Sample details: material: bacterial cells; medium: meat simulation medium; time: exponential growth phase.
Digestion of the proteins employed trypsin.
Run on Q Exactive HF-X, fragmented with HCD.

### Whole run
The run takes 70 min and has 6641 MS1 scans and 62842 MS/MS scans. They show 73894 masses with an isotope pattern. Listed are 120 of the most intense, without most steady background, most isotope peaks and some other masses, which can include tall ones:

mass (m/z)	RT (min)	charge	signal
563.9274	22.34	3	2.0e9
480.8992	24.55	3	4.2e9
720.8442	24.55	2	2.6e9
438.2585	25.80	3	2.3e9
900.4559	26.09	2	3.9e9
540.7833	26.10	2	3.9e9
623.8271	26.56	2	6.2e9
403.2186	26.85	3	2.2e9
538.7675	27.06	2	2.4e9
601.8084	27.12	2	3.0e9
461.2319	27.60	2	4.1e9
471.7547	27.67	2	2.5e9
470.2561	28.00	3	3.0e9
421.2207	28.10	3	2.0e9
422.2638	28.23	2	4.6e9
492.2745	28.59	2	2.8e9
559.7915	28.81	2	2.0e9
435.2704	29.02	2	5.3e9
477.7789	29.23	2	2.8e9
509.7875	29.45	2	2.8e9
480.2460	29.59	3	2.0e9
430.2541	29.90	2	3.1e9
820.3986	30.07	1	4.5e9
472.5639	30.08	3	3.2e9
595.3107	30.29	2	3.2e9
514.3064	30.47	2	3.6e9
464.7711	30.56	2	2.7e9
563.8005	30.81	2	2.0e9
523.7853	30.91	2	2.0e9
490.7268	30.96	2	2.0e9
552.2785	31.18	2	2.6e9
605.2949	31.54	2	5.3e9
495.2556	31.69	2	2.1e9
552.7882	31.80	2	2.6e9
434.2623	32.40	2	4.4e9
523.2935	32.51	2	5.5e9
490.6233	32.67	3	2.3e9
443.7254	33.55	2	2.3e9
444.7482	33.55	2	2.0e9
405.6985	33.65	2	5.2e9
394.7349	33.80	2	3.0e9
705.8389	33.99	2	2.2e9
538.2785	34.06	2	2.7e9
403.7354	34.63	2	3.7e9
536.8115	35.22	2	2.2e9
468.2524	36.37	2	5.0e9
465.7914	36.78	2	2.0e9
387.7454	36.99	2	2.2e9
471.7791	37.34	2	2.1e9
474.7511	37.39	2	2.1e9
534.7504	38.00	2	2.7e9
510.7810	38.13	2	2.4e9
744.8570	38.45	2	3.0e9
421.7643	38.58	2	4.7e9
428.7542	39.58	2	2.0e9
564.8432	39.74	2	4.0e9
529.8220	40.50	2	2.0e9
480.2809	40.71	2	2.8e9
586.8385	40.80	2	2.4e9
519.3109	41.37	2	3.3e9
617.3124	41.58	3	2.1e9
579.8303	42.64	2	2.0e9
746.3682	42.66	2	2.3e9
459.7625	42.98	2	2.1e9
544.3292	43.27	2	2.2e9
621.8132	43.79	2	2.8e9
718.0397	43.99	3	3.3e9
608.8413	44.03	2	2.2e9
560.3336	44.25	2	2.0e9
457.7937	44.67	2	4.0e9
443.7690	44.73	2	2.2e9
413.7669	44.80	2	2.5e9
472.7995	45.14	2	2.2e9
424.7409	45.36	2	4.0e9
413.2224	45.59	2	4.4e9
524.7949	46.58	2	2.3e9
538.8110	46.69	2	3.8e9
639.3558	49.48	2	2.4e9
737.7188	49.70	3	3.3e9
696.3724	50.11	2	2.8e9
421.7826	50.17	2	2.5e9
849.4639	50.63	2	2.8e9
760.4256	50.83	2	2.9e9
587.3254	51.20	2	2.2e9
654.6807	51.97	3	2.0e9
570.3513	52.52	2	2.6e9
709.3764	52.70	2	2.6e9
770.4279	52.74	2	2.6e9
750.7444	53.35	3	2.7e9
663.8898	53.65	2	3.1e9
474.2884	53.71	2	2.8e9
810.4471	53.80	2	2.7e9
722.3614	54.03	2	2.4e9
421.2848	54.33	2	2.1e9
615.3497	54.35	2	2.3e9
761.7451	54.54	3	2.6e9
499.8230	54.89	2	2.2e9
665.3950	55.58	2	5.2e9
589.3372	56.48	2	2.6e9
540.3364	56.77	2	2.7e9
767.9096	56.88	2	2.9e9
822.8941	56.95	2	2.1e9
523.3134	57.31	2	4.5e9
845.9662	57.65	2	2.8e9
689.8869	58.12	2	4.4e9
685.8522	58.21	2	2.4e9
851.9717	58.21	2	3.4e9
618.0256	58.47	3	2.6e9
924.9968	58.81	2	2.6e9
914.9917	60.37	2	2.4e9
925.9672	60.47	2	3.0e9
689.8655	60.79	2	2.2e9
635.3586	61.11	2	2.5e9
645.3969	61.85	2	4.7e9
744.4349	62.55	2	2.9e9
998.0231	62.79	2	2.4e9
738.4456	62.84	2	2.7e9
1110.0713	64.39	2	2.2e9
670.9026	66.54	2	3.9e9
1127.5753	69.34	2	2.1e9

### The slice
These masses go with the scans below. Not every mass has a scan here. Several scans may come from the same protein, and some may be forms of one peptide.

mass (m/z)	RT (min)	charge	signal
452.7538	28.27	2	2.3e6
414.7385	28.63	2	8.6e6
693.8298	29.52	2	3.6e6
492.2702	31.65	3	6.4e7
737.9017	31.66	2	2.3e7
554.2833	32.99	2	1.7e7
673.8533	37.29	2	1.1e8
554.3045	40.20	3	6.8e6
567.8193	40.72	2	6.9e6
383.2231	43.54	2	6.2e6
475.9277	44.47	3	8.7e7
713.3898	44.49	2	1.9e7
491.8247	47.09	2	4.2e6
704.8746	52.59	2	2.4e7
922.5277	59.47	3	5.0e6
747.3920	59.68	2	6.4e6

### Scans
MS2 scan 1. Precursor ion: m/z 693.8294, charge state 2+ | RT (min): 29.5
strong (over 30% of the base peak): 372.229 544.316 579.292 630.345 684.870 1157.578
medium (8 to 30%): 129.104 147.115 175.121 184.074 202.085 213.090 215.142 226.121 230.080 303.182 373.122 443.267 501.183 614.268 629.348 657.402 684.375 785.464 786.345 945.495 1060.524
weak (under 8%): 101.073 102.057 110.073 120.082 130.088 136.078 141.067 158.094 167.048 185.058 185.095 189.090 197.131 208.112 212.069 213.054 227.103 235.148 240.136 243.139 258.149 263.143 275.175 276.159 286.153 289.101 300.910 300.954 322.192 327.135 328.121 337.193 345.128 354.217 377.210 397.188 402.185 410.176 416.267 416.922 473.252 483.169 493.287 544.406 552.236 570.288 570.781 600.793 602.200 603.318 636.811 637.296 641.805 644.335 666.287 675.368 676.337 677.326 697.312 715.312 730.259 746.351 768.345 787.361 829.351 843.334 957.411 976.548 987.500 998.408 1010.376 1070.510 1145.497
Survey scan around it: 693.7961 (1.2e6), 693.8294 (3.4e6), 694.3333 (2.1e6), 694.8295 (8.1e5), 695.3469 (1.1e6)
Match: NDPDC(cam)QITAPQK (99%)
From: Cupin domain-containing protein (RAK27_02815, A0AAW9JMF2)
Fragment ions: immonium Q = 101.073; y1-H2O = 129.104; y1-NH3 = 130.088; y1 = 147.115; internal-DP-CO = 185.095; internal-IT-H2O = 197.131; a2 = 202.085; b2-H2O = 212.069; b2-NH3 = 213.054; internal-DP = 213.090; internal-IT = 215.142; internal-PQ = 226.121; b2 = 230.080; y2-NH3 = 258.149; y2 = 275.175; internal-C(cam)Q = 289.101; b3 = 327.135; internal-DPD = 328.121; y3-H2O = 354.217; y3 = 372.229; internal-PDC(cam) = 373.122; internal-C(cam)QI = 402.185; y4 = 443.267; y8++ = 473.252; internal-PDC(cam)Q = 501.183; y5 = 544.316; y10-H2O++ = 570.288; y10-NH3++ = 570.781; y10++ = 579.292; b5 = 602.200; internal-PDC(cam)QI = 614.268; y11++ = 636.811; y6 = 657.402; b6 = 730.259; y7 = 785.464; b7 = 843.334; y8 = 945.495; b9-NH3 = 998.408; y9 = 1060.524; y10 = 1157.578

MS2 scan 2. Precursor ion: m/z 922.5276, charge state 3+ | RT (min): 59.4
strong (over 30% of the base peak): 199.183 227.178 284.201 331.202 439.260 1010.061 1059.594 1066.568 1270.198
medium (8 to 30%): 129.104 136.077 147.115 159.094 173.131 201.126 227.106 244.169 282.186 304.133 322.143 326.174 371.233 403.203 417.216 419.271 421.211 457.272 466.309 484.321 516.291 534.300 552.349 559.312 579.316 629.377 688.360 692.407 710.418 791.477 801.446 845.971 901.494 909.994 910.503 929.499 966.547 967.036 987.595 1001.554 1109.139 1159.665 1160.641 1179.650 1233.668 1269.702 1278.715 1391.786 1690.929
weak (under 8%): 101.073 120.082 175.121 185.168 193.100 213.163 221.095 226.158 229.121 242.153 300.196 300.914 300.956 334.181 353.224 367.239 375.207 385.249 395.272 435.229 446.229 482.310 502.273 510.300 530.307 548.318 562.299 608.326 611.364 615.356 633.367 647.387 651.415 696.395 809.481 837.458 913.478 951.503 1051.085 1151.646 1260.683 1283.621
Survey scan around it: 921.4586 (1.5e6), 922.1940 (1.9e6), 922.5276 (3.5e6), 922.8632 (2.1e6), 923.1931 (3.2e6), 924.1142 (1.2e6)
Match: LIGYTVVSLQGNQLVIHQLELDSPK via the M+1 peak (99%)
From: GNAT family N-acetyltransferase (RAK27_01105, A0AAW9JL34)
Fragment ions: immonium Q = 101.073; y1-H2O = 129.104; immonium Y = 136.077; y1 = 147.115; internal-TV-CO = 173.131; internal-LV-CO = 185.168; internal-GY-CO = 193.100; a2 = 199.183; internal-TV = 201.126; internal-LV = 213.163; internal-GY = 221.095; y2-H2O = 226.158; b2 = 227.178; internal-LD = 229.121; internal-LQ = 242.153; y2 = 244.169; internal-TVV-H2O = 282.186; b3 = 284.201; internal-TVV = 300.196; internal-GYT-H2O = 304.133; internal-GYT = 322.143; y3 = 331.202; internal-IGY = 334.181; internal-GYTV = 421.211; internal-IGYT = 435.229; y4 = 446.229; b5-H2O = 530.307; b5 = 548.318; y5 = 559.312; b6-H2O = 629.377; b6 = 647.387; y6 = 688.360; y7 = 801.446; y15-NH3++ = 837.458; y15++ = 845.971; y16-NH3++ = 901.494; y16++ = 909.994; y16++ isotope = 910.503; y8 = 929.499; y17++ = 966.547; y18-NH3++ = 1001.554; y18++ = 1010.061; y19-NH3++ = 1051.085; y19++ = 1059.594; y9 = 1066.568; y20++ = 1109.139; b21-NH3++ = 1151.646; y21++ = 1159.665; y10 = 1179.650; y23-H2O++ = 1260.683; y23++ = 1269.702; y23++ isotope = 1270.198; y11 = 1278.715; y15 = 1690.929

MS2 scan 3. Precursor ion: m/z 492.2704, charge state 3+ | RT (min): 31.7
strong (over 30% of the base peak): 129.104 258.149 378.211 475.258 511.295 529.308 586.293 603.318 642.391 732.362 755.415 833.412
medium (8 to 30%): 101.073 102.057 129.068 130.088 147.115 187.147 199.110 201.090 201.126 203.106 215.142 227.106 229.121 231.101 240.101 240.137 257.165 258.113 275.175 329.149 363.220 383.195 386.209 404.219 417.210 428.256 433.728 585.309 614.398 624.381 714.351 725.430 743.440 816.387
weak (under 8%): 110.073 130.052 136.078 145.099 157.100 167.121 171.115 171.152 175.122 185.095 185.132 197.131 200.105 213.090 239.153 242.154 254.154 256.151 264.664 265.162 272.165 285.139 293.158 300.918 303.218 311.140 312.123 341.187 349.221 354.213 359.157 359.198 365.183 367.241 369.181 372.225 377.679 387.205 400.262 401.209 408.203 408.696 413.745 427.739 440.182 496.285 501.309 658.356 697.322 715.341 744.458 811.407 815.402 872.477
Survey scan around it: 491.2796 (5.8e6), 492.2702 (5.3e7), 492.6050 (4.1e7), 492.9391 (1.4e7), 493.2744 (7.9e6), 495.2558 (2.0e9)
Match: KEGLTITEQAEQK (99%)
From: UPF0291 protein RAK27_05765 (RAK27_05765, A0AAW9K454)
Fragment ions: immonium Q = 101.073; immonium E = 102.057; y1-H2O = 129.104; y1-NH3 = 130.088; y1 = 147.115; internal-GL = 171.115; internal-LT-CO = 187.147; internal-LT-H2O = 197.131; internal-QA = 200.105; internal-AE = 201.090; internal-TE-CO = 203.106; internal-TE-H2O = 213.090; internal-LT = 215.142; internal-TE = 231.101; internal-EQ-H2O = 240.101; b2-H2O = 240.137; internal-GLT-H2O = 254.154; b5-H2O++ = 256.151; y2-H2O = 257.165; internal-EQ = 258.113; b2 = 258.149; internal-GLT = 272.165; y2 = 275.175; y5-H2O++ = 293.158; internal-EQA-H2O = 311.140; internal-EQA = 329.149; b7-H2O++ = 363.220; b7++ = 372.225; y3-H2O = 386.209; a4 = 400.262; internal-EGLT = 401.209; y3 = 404.219; y7-H2O++ = 408.203; y7-NH3++ = 408.696; y7++ = 417.210; b8-H2O++ = 427.739; b4 = 428.256; y4 = 475.258; a5 = 501.309; b5-H2O = 511.295; b5 = 529.308; y5-H2O = 585.309; y5-NH3 = 586.293; y5 = 603.318; a6 = 614.398; b6-H2O = 624.381; b6 = 642.391; y6-H2O = 714.351; y6-NH3 = 715.341; b7-H2O = 725.430; y6 = 732.362; b7 = 743.440; y7-H2O = 815.402; y7-NH3 = 816.387; y7 = 833.412; b8 = 872.477

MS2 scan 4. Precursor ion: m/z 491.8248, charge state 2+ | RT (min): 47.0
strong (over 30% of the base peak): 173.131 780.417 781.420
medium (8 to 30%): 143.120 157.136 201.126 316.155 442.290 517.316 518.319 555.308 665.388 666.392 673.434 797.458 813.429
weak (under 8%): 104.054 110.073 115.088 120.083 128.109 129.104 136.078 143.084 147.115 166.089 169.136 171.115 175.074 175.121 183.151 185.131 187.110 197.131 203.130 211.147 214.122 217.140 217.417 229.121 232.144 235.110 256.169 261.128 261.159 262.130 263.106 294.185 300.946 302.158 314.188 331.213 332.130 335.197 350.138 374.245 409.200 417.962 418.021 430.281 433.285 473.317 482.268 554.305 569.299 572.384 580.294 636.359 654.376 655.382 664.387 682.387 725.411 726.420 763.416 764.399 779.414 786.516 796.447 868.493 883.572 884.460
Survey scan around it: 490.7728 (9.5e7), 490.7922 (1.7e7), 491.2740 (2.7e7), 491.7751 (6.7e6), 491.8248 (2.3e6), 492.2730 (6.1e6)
Match: VPITVVIGGK (90%)
From: 2-C-methyl-D-erythritol 4-phosphate cytidylyltransferase (ispD, A0AAW9K708)
Fragment ions: y1-H2O = 129.104; y1 = 147.115; a2 = 169.136; y2-NH3 = 187.110; b2 = 197.131; y3 = 261.159; y4 = 374.245; y9-H2O++ = 433.285; y9++ = 442.290; y5 = 473.317; y6 = 572.384; y7 = 673.434; y8 = 786.516; y9 = 883.572
Likely co-fragmented peptide: SIDFSVVGR (2+), giving y1 = 175.121; b2 = 201.126; y2 = 232.144; b3 = 316.155; y3 = 331.213; y4 = 430.281; y5 = 517.316; y6 = 664.387; y7 = 779.414

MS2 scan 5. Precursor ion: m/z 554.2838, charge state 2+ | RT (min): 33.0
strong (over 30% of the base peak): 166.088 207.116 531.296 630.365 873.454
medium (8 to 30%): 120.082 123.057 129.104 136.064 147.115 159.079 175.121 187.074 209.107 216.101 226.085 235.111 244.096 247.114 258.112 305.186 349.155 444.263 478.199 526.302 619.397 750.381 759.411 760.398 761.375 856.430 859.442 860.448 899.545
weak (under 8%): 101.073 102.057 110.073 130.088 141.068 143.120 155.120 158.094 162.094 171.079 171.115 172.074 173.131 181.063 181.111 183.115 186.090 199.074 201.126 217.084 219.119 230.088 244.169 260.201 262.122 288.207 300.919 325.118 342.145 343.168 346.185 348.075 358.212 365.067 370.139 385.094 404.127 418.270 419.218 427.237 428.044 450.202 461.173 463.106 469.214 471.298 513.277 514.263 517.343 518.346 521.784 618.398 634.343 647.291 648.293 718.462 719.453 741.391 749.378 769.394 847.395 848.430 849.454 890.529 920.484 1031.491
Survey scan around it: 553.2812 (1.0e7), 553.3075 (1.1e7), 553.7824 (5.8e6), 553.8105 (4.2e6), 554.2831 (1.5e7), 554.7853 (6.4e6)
Match: SFNEVSPTAR (99%)
From: GNAT family N-acetyltransferase (RAK27_01105, A0AAW9JL34)
Fragment ions: immonium E = 102.057; immonium F = 120.082; y1-NH3 = 158.094; y1 = 175.121; a2 = 207.116; internal-NE-CO = 216.101; internal-NE-H2O = 226.085; b2 = 235.111; internal-NE = 244.096; internal-FN = 262.122; internal-NEV = 343.168; b3 = 349.155; y4-NH3 = 427.237; y4 = 444.263; a4 = 450.202; b4-NH3 = 461.173; b4 = 478.199; y5-NH3 = 514.263; y5 = 531.296; y6 = 630.365; y7 = 759.411; y8-NH3 = 856.430; y8 = 873.454

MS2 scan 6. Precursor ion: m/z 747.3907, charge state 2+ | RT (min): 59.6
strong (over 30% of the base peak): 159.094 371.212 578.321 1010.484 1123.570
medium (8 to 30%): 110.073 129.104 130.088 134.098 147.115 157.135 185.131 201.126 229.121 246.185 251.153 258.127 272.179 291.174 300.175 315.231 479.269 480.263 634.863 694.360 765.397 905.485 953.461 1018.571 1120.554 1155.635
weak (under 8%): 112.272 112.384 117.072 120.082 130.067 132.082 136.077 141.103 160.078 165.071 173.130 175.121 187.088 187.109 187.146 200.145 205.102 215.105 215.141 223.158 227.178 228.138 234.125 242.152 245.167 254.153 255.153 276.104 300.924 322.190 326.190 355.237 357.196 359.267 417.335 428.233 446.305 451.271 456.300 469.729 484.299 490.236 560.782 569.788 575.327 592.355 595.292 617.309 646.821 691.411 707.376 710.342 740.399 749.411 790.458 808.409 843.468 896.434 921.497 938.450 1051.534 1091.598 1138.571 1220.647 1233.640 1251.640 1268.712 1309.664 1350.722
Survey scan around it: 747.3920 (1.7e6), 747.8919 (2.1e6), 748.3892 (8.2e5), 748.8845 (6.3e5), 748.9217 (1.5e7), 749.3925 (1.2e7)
Match: IAWLGGMAVDSAFR (99%)
From: GNAT family N-acetyltransferase (RAK27_01105, A0AAW9JL34)
Fragment ions: immonium F = 120.082; a2 = 157.135; immonium W = 159.094; y1 = 175.121; b2 = 185.131; internal-VD-CO = 187.109; internal-VD = 215.105; internal-LGG = 228.138; internal-AW = 258.127; internal-WL-CO = 272.179; internal-WL = 300.175; y2 = 322.190; internal-WLG = 357.196; b3 = 371.212; internal-AWLG = 428.233; a4 = 456.300; y4 = 480.263; b4 = 484.299; y5 = 595.292; y12-NH3++ = 646.821; y6 = 694.360; y7 = 765.397; y8 = 896.434; y9 = 953.461; y10 = 1010.484; y11 = 1123.570

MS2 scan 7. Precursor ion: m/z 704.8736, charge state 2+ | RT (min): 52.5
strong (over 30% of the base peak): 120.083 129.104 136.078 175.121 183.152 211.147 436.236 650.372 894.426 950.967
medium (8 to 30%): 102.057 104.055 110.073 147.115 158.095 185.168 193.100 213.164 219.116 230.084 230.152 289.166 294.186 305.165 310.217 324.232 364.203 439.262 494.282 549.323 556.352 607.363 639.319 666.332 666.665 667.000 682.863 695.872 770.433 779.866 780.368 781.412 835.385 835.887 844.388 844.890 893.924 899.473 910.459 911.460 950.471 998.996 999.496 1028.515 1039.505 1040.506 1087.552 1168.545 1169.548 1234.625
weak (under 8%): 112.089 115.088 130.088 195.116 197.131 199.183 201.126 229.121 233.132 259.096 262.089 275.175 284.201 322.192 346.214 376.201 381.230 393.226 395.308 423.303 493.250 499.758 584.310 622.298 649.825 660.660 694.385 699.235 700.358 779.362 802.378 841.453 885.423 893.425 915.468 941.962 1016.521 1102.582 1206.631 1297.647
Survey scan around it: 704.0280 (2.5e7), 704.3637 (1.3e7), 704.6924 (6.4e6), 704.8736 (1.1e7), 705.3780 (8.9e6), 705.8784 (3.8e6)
Match: (pyro)-QLREEYLTAFR (99%)
From: UPF0291 protein RAK27_05765 (RAK27_05765, A0AAW9K454)
Fragment ions: immonium E = 102.057; immonium R-NH3 = 112.089; immonium F = 120.083; immonium Y = 136.078; y1-NH3 = 158.095; y1 = 175.121; a2 = 197.131; y2-NH3 = 305.165; y2 = 322.192; b3-NH3 = 364.203; y3-NH3 = 376.201; b3 = 381.230; y3 = 393.226; b4-NH3 = 493.250; y4 = 494.282; b8-H2O++ = 499.758; y5 = 607.363; b5-NH3 = 622.298; b5 = 639.319; precursor-H2O++ = 695.872; y6 = 770.433; b6 = 802.378; y7 = 899.473; b7 = 915.468; b8-NH3 = 999.496; b8 = 1016.521; y8 = 1028.515; b9 = 1087.552; a10 = 1206.631; b10 = 1234.625

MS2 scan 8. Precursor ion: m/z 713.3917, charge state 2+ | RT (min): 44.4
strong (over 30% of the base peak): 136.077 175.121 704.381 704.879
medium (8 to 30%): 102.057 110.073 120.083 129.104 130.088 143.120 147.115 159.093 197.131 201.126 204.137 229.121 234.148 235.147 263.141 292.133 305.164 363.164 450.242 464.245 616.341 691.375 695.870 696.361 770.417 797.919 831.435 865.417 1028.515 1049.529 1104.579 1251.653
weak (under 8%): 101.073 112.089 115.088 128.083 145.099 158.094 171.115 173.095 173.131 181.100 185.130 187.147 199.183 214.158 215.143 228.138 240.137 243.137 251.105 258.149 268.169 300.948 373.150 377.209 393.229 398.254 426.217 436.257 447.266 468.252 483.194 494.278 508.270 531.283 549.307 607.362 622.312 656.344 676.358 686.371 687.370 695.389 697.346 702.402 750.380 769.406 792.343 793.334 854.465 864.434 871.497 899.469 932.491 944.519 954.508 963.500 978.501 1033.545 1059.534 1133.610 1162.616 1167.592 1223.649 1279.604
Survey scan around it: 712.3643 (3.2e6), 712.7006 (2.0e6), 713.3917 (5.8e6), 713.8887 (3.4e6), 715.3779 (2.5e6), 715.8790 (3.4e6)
Against scan 7, this peptide measures about 17.04 Da heavier. The peaks in common include that scan's y1, y3, y4, y5, y6, y7 and y8. Moved by the same mass: that scan's b5 to 656.344, b7 to 932.491, b8 to 1033.545, b9 to 1104.579, b10 to 1251.653.
Match: QLREEYLTAFR (90%)
From: UPF0291 protein RAK27_05765 (RAK27_05765, A0AAW9K454)
Fragment ions: a1 = 101.073; immonium E = 102.057; immonium R-NH3 = 112.089; immonium F = 120.083; immonium Y = 136.077; y1-NH3 = 158.094; y1 = 175.121; a2 = 214.158; y2-NH3 = 305.164; y6-NH3++ = 377.209; y3 = 393.229; b3 = 398.254; y7++ = 450.242; y4 = 494.278; b8-H2O++ = 508.270; y5 = 607.362; b5 = 656.344; precursor-H2O++ = 704.381; precursor-NH3++ = 704.879; y6 = 770.417; y7 = 899.469; b7 = 932.491; y8 = 1028.515; b8 = 1033.545; b9 = 1104.579; y9-NH3 = 1167.592; a10 = 1223.649; b10 = 1251.653

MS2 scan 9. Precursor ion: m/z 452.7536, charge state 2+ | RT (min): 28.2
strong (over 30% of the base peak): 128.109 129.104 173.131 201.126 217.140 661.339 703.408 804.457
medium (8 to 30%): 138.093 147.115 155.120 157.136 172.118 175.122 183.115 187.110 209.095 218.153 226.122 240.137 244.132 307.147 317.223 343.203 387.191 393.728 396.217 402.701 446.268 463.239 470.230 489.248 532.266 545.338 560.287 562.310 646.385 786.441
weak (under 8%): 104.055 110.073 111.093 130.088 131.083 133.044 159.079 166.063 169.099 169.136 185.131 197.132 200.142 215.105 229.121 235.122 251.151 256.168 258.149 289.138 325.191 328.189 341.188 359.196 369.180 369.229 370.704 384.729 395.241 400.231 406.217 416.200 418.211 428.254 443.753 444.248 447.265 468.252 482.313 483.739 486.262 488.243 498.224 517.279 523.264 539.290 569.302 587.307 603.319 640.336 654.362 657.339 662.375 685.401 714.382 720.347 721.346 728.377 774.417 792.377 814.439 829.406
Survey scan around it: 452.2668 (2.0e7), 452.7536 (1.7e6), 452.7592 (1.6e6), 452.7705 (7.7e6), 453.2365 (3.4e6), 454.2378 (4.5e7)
Match: unidentified

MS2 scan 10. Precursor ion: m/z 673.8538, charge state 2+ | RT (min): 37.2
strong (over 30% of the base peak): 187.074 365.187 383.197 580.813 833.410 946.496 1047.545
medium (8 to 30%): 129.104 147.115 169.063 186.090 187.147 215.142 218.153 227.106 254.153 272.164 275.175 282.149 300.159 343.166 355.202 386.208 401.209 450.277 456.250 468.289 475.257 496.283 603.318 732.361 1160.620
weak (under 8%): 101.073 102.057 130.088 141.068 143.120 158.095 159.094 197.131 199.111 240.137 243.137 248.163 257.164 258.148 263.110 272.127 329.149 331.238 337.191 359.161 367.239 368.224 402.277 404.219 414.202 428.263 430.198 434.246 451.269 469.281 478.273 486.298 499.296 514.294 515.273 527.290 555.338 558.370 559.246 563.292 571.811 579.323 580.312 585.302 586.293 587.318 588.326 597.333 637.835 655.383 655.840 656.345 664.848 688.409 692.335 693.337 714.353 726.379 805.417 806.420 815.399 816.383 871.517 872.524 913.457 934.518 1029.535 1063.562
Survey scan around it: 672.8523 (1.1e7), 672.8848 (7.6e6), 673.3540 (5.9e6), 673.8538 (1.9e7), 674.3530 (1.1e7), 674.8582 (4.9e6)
Relative to scan 3, this peptide measures about 128.10 Da lighter. The peaks in common include scan 3's y1, y2, y3, y4, y5, y6 and y7. Shifted by that mass: that scan's b4 to 300.159 (b3 here), b5 to 401.209 (b4 here), b6 to 514.294 (b5 here).
Match: EGLTITEQAEQK (99%)
From: UPF0291 protein RAK27_05765 (RAK27_05765, A0AAW9K454)
Fragment ions: immonium Q = 101.073; a1 = 102.057; y1-H2O = 129.104; y1-NH3 = 130.088; y1 = 147.115; b2-H2O = 169.063; b2 = 187.074; internal-LT-CO = 187.147; internal-LT-H2O = 197.131; internal-LT = 215.142; y2-H2O = 257.164; y2-NH3 = 258.148; a3 = 272.164; y2 = 275.175; b3-H2O = 282.149; b3 = 300.159; internal-EQA = 329.149; internal-TEQ = 359.161; b4-H2O = 383.197; y3-H2O = 386.208; b4 = 401.209; y3 = 404.219; internal-TEQA = 430.198; y4 = 475.257; a5 = 486.298; b5-H2O = 496.283; b5 = 514.294; y9-H2O++ = 515.273; y10-H2O++ = 571.811; y5-H2O = 585.302; y5-NH3 = 586.293; b6-H2O = 597.333; y5 = 603.318; precursor-H2O++ = 664.848; y6-H2O = 714.353; b7-H2O = 726.379; y6 = 732.361; y7-H2O = 815.399; y7-NH3 = 816.383; y7 = 833.410; y8 = 946.496; y9-H2O = 1029.535; y9 = 1047.545

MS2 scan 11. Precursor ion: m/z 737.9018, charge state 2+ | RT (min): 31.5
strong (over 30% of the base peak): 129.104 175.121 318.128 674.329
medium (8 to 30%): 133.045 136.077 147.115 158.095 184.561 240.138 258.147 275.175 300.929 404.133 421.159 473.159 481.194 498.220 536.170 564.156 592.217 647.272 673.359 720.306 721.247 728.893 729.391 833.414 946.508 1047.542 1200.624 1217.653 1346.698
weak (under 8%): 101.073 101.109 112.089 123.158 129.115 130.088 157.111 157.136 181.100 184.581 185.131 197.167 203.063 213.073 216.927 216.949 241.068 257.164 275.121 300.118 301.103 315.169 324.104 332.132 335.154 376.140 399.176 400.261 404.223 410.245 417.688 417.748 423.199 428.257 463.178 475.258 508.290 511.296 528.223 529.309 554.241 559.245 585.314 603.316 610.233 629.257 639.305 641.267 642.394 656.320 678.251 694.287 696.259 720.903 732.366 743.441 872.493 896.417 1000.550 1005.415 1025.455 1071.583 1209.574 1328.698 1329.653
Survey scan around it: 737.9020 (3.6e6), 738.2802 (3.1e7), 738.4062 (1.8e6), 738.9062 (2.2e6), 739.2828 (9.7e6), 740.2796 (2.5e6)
Same neutral mass as scan 3, at another charge and at about the same time. Recurring here: scan 3's b8, y1, y2, y3, y4, y5, y6 and y7.
Match: KEGLTITEQAEQK (99%)
From: UPF0291 protein RAK27_05765 (RAK27_05765, A0AAW9K454)
Fragment ions: immonium Q = 101.073; a1 = 101.109; y1-H2O = 129.104; y1-NH3 = 130.088; y1 = 147.115; b2-H2O = 240.138; y2-H2O = 257.164; b2 = 258.147; y2 = 275.175; b3 = 315.169; a4 = 400.261; y3 = 404.223; b4-H2O = 410.245; b4 = 428.257; y4 = 475.258; b5-H2O = 511.296; b5 = 529.309; y5-H2O = 585.314; y5 = 603.316; b6 = 642.394; precursor-H2O++ = 728.893; precursor-NH3++ = 729.391; y6 = 732.366; b7 = 743.441; y7 = 833.414; b8 = 872.493; y8 = 946.508; b9 = 1000.550; y9 = 1047.542; b10 = 1071.583; b11 = 1200.624; y11 = 1217.653; b12 = 1328.698; y12-NH3 = 1329.653; y12 = 1346.698

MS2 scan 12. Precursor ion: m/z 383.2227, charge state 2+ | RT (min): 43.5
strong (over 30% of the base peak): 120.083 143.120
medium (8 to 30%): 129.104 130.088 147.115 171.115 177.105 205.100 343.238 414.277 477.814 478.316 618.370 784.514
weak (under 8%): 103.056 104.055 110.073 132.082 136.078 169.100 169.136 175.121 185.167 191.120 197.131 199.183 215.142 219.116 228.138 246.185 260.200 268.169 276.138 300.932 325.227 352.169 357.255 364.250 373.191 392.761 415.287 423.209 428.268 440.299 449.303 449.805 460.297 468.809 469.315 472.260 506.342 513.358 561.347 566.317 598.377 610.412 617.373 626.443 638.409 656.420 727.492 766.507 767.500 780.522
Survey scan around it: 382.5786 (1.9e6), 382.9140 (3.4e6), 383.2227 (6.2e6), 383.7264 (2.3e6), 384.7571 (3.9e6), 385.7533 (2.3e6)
Match: FGFAPVK (99%)
From: GNAT family N-acetyltransferase (RAK27_01105, A0AAW9JL34)
Fragment ions: immonium F = 120.083; y1-H2O = 129.104; y1-NH3 = 130.088; y1 = 147.115; internal-AP = 169.100; internal-PV-CO = 169.136; a2 = 177.105; internal-FA-CO = 191.120; internal-PV = 197.131; b2 = 205.100; internal-FA = 219.116; y2 = 246.185; internal-APV = 268.169; internal-GFA = 276.138; y3-H2O = 325.227; y3 = 343.238; b3 = 352.169; internal-GFAP = 373.191; y4 = 414.277; b4 = 423.209; y5 = 561.347; y6 = 618.370

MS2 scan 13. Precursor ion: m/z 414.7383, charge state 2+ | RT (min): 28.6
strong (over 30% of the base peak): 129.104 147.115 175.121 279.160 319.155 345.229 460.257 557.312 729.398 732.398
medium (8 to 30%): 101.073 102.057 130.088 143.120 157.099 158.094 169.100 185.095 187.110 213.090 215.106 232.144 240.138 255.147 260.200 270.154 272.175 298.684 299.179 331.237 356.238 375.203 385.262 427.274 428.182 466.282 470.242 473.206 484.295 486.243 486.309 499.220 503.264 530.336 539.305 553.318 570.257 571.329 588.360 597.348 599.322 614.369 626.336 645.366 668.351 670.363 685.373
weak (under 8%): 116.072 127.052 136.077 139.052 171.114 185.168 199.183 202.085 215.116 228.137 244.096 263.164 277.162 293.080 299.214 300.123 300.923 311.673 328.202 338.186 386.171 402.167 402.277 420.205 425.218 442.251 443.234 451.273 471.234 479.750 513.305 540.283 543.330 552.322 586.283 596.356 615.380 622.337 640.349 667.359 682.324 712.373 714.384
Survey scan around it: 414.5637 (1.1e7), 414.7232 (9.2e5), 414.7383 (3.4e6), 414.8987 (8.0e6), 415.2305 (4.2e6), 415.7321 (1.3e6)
Match: VDQTIPR (90%)
From: 2-C-methyl-D-erythritol 4-phosphate cytidylyltransferase (ispD, A0AAW9K708)
Fragment ions: immonium Q = 101.073; y1-NH3 = 158.094; y1 = 175.121; a2 = 187.110; b2 = 215.106; y2-NH3 = 255.147; y2 = 272.175; y5-H2O++ = 298.684; y5-NH3++ = 299.179; y3 = 385.262; y4 = 486.309; y5-H2O = 596.356; y5-NH3 = 597.348; y5 = 614.369; y6-NH3 = 712.373; y6 = 729.398

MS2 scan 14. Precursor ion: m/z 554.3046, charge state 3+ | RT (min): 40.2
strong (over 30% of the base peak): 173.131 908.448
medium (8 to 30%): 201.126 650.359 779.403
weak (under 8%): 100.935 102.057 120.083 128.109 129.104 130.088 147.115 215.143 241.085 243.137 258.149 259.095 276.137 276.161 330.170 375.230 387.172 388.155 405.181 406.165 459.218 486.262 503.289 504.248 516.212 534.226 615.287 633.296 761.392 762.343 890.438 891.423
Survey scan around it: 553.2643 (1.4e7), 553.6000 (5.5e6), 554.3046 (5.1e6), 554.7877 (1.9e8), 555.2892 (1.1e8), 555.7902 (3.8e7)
Match: GTGVQSLELDTGKVEK (50%)
From: Cupin domain-containing protein (RAK27_02815, A0AAW9JMF2), if the peptide is right
Fragment ions: y1-NH3 = 130.088; y1 = 147.115; y2-H2O = 258.149; y2 = 276.161; y3 = 375.230

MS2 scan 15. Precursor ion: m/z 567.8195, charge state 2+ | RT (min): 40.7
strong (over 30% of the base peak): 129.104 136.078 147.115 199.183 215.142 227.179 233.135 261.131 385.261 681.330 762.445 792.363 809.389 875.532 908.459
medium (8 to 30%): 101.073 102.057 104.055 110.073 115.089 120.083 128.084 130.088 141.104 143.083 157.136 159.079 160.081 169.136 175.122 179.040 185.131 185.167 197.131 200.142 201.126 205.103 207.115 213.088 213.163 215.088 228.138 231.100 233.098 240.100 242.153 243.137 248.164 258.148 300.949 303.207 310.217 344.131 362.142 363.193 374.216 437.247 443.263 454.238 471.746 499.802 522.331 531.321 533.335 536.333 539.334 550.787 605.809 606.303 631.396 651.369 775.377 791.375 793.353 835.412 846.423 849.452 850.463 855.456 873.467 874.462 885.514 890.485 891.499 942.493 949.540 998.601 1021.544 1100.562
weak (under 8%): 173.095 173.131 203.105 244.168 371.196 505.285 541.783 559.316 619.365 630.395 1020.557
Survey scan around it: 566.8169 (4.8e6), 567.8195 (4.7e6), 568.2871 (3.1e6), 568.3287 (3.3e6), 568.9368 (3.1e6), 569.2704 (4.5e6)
Match: LLVQNGFSEK (99%)
From: GNAT family N-acetyltransferase (RAK27_01105, A0AAW9JL34)
Fragment ions: immonium Q = 101.073; immonium E = 102.057; immonium F = 120.083; y1-H2O = 129.104; y1-NH3 = 130.088; y1 = 147.115; a2 = 199.183; b2 = 227.179; y2-H2O = 258.148; y3 = 363.193; y6 = 681.330; y7-H2O = 791.375; y7-NH3 = 792.363; y7 = 809.389; y8 = 908.459; y9 = 1021.544
Likely co-fragmented peptide: MTELQGTSGFEHPIR (3+), giving y1 = 175.122; b2 = 233.098; b3 = 362.142; y3 = 385.261; y5 = 651.369; y7 = 855.456; y8 = 942.493; y10 = 1100.562

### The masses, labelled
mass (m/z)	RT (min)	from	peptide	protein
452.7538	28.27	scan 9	unassigned	-
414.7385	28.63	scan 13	VDQTIPR	ispD
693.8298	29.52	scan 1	NDPDC(cam)QITAPQK	Cupin domain-containing protein (A0AAW9JMF2)
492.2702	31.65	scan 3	KEGLTITEQAEQK	UPF0291 protein RAK27_05765 (A0AAW9K454)
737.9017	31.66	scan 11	KEGLTITEQAEQK	UPF0291 protein RAK27_05765 (A0AAW9K454)
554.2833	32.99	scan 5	SFNEVSPTAR	GNAT family N-acetyltransferase (A0AAW9JL34)
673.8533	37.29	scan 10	EGLTITEQAEQK	UPF0291 protein RAK27_05765 (A0AAW9K454)
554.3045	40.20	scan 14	GTGVQSLELDTGKVEK (uncertain)	Cupin domain-containing protein (A0AAW9JMF2), if the peptide is right
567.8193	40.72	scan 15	LLVQNGFSEK	GNAT family N-acetyltransferase (A0AAW9JL34)
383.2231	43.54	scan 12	FGFAPVK	GNAT family N-acetyltransferase (A0AAW9JL34)
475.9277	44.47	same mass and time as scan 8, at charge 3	QLREEYLTAFR	UPF0291 protein RAK27_05765 (A0AAW9K454)
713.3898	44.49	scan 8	QLREEYLTAFR	UPF0291 protein RAK27_05765 (A0AAW9K454)
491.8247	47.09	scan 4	VPITVVIGGK	ispD
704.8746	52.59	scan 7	(pyro)-QLREEYLTAFR	UPF0291 protein RAK27_05765 (A0AAW9K454)
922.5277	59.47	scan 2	LIGYTVVSLQGNQLVIHQLELDSPK via the M+1 peak	GNAT family N-acetyltransferase (A0AAW9JL34)
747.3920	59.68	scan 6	IAWLGGMAVDSAFR	GNAT family N-acetyltransferase (A0AAW9JL34)

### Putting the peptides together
- Scans 2, 5, 6, 12 and 15: 5 peptides of GNAT family N-acetyltransferase (RAK27_01105, A0AAW9JL34). These scans cover residues 5-14, 75-88, 130-136, 193-217 and 250-259 of its 269 residues.
- Scans 3, 7, 8, 10 and 11: 3 peptides of UPF0291 protein RAK27_05765 (RAK27_05765, A0AAW9K454). These scans cover residues 19-42 of its 79 residues.
- Scans 4 and 13: 2 peptides of 2-C-methyl-D-erythritol 4-phosphate cytidylyltransferase (ispD, A0AAW9K708). These scans cover residues 74-83 and 149-155 of its 232 residues.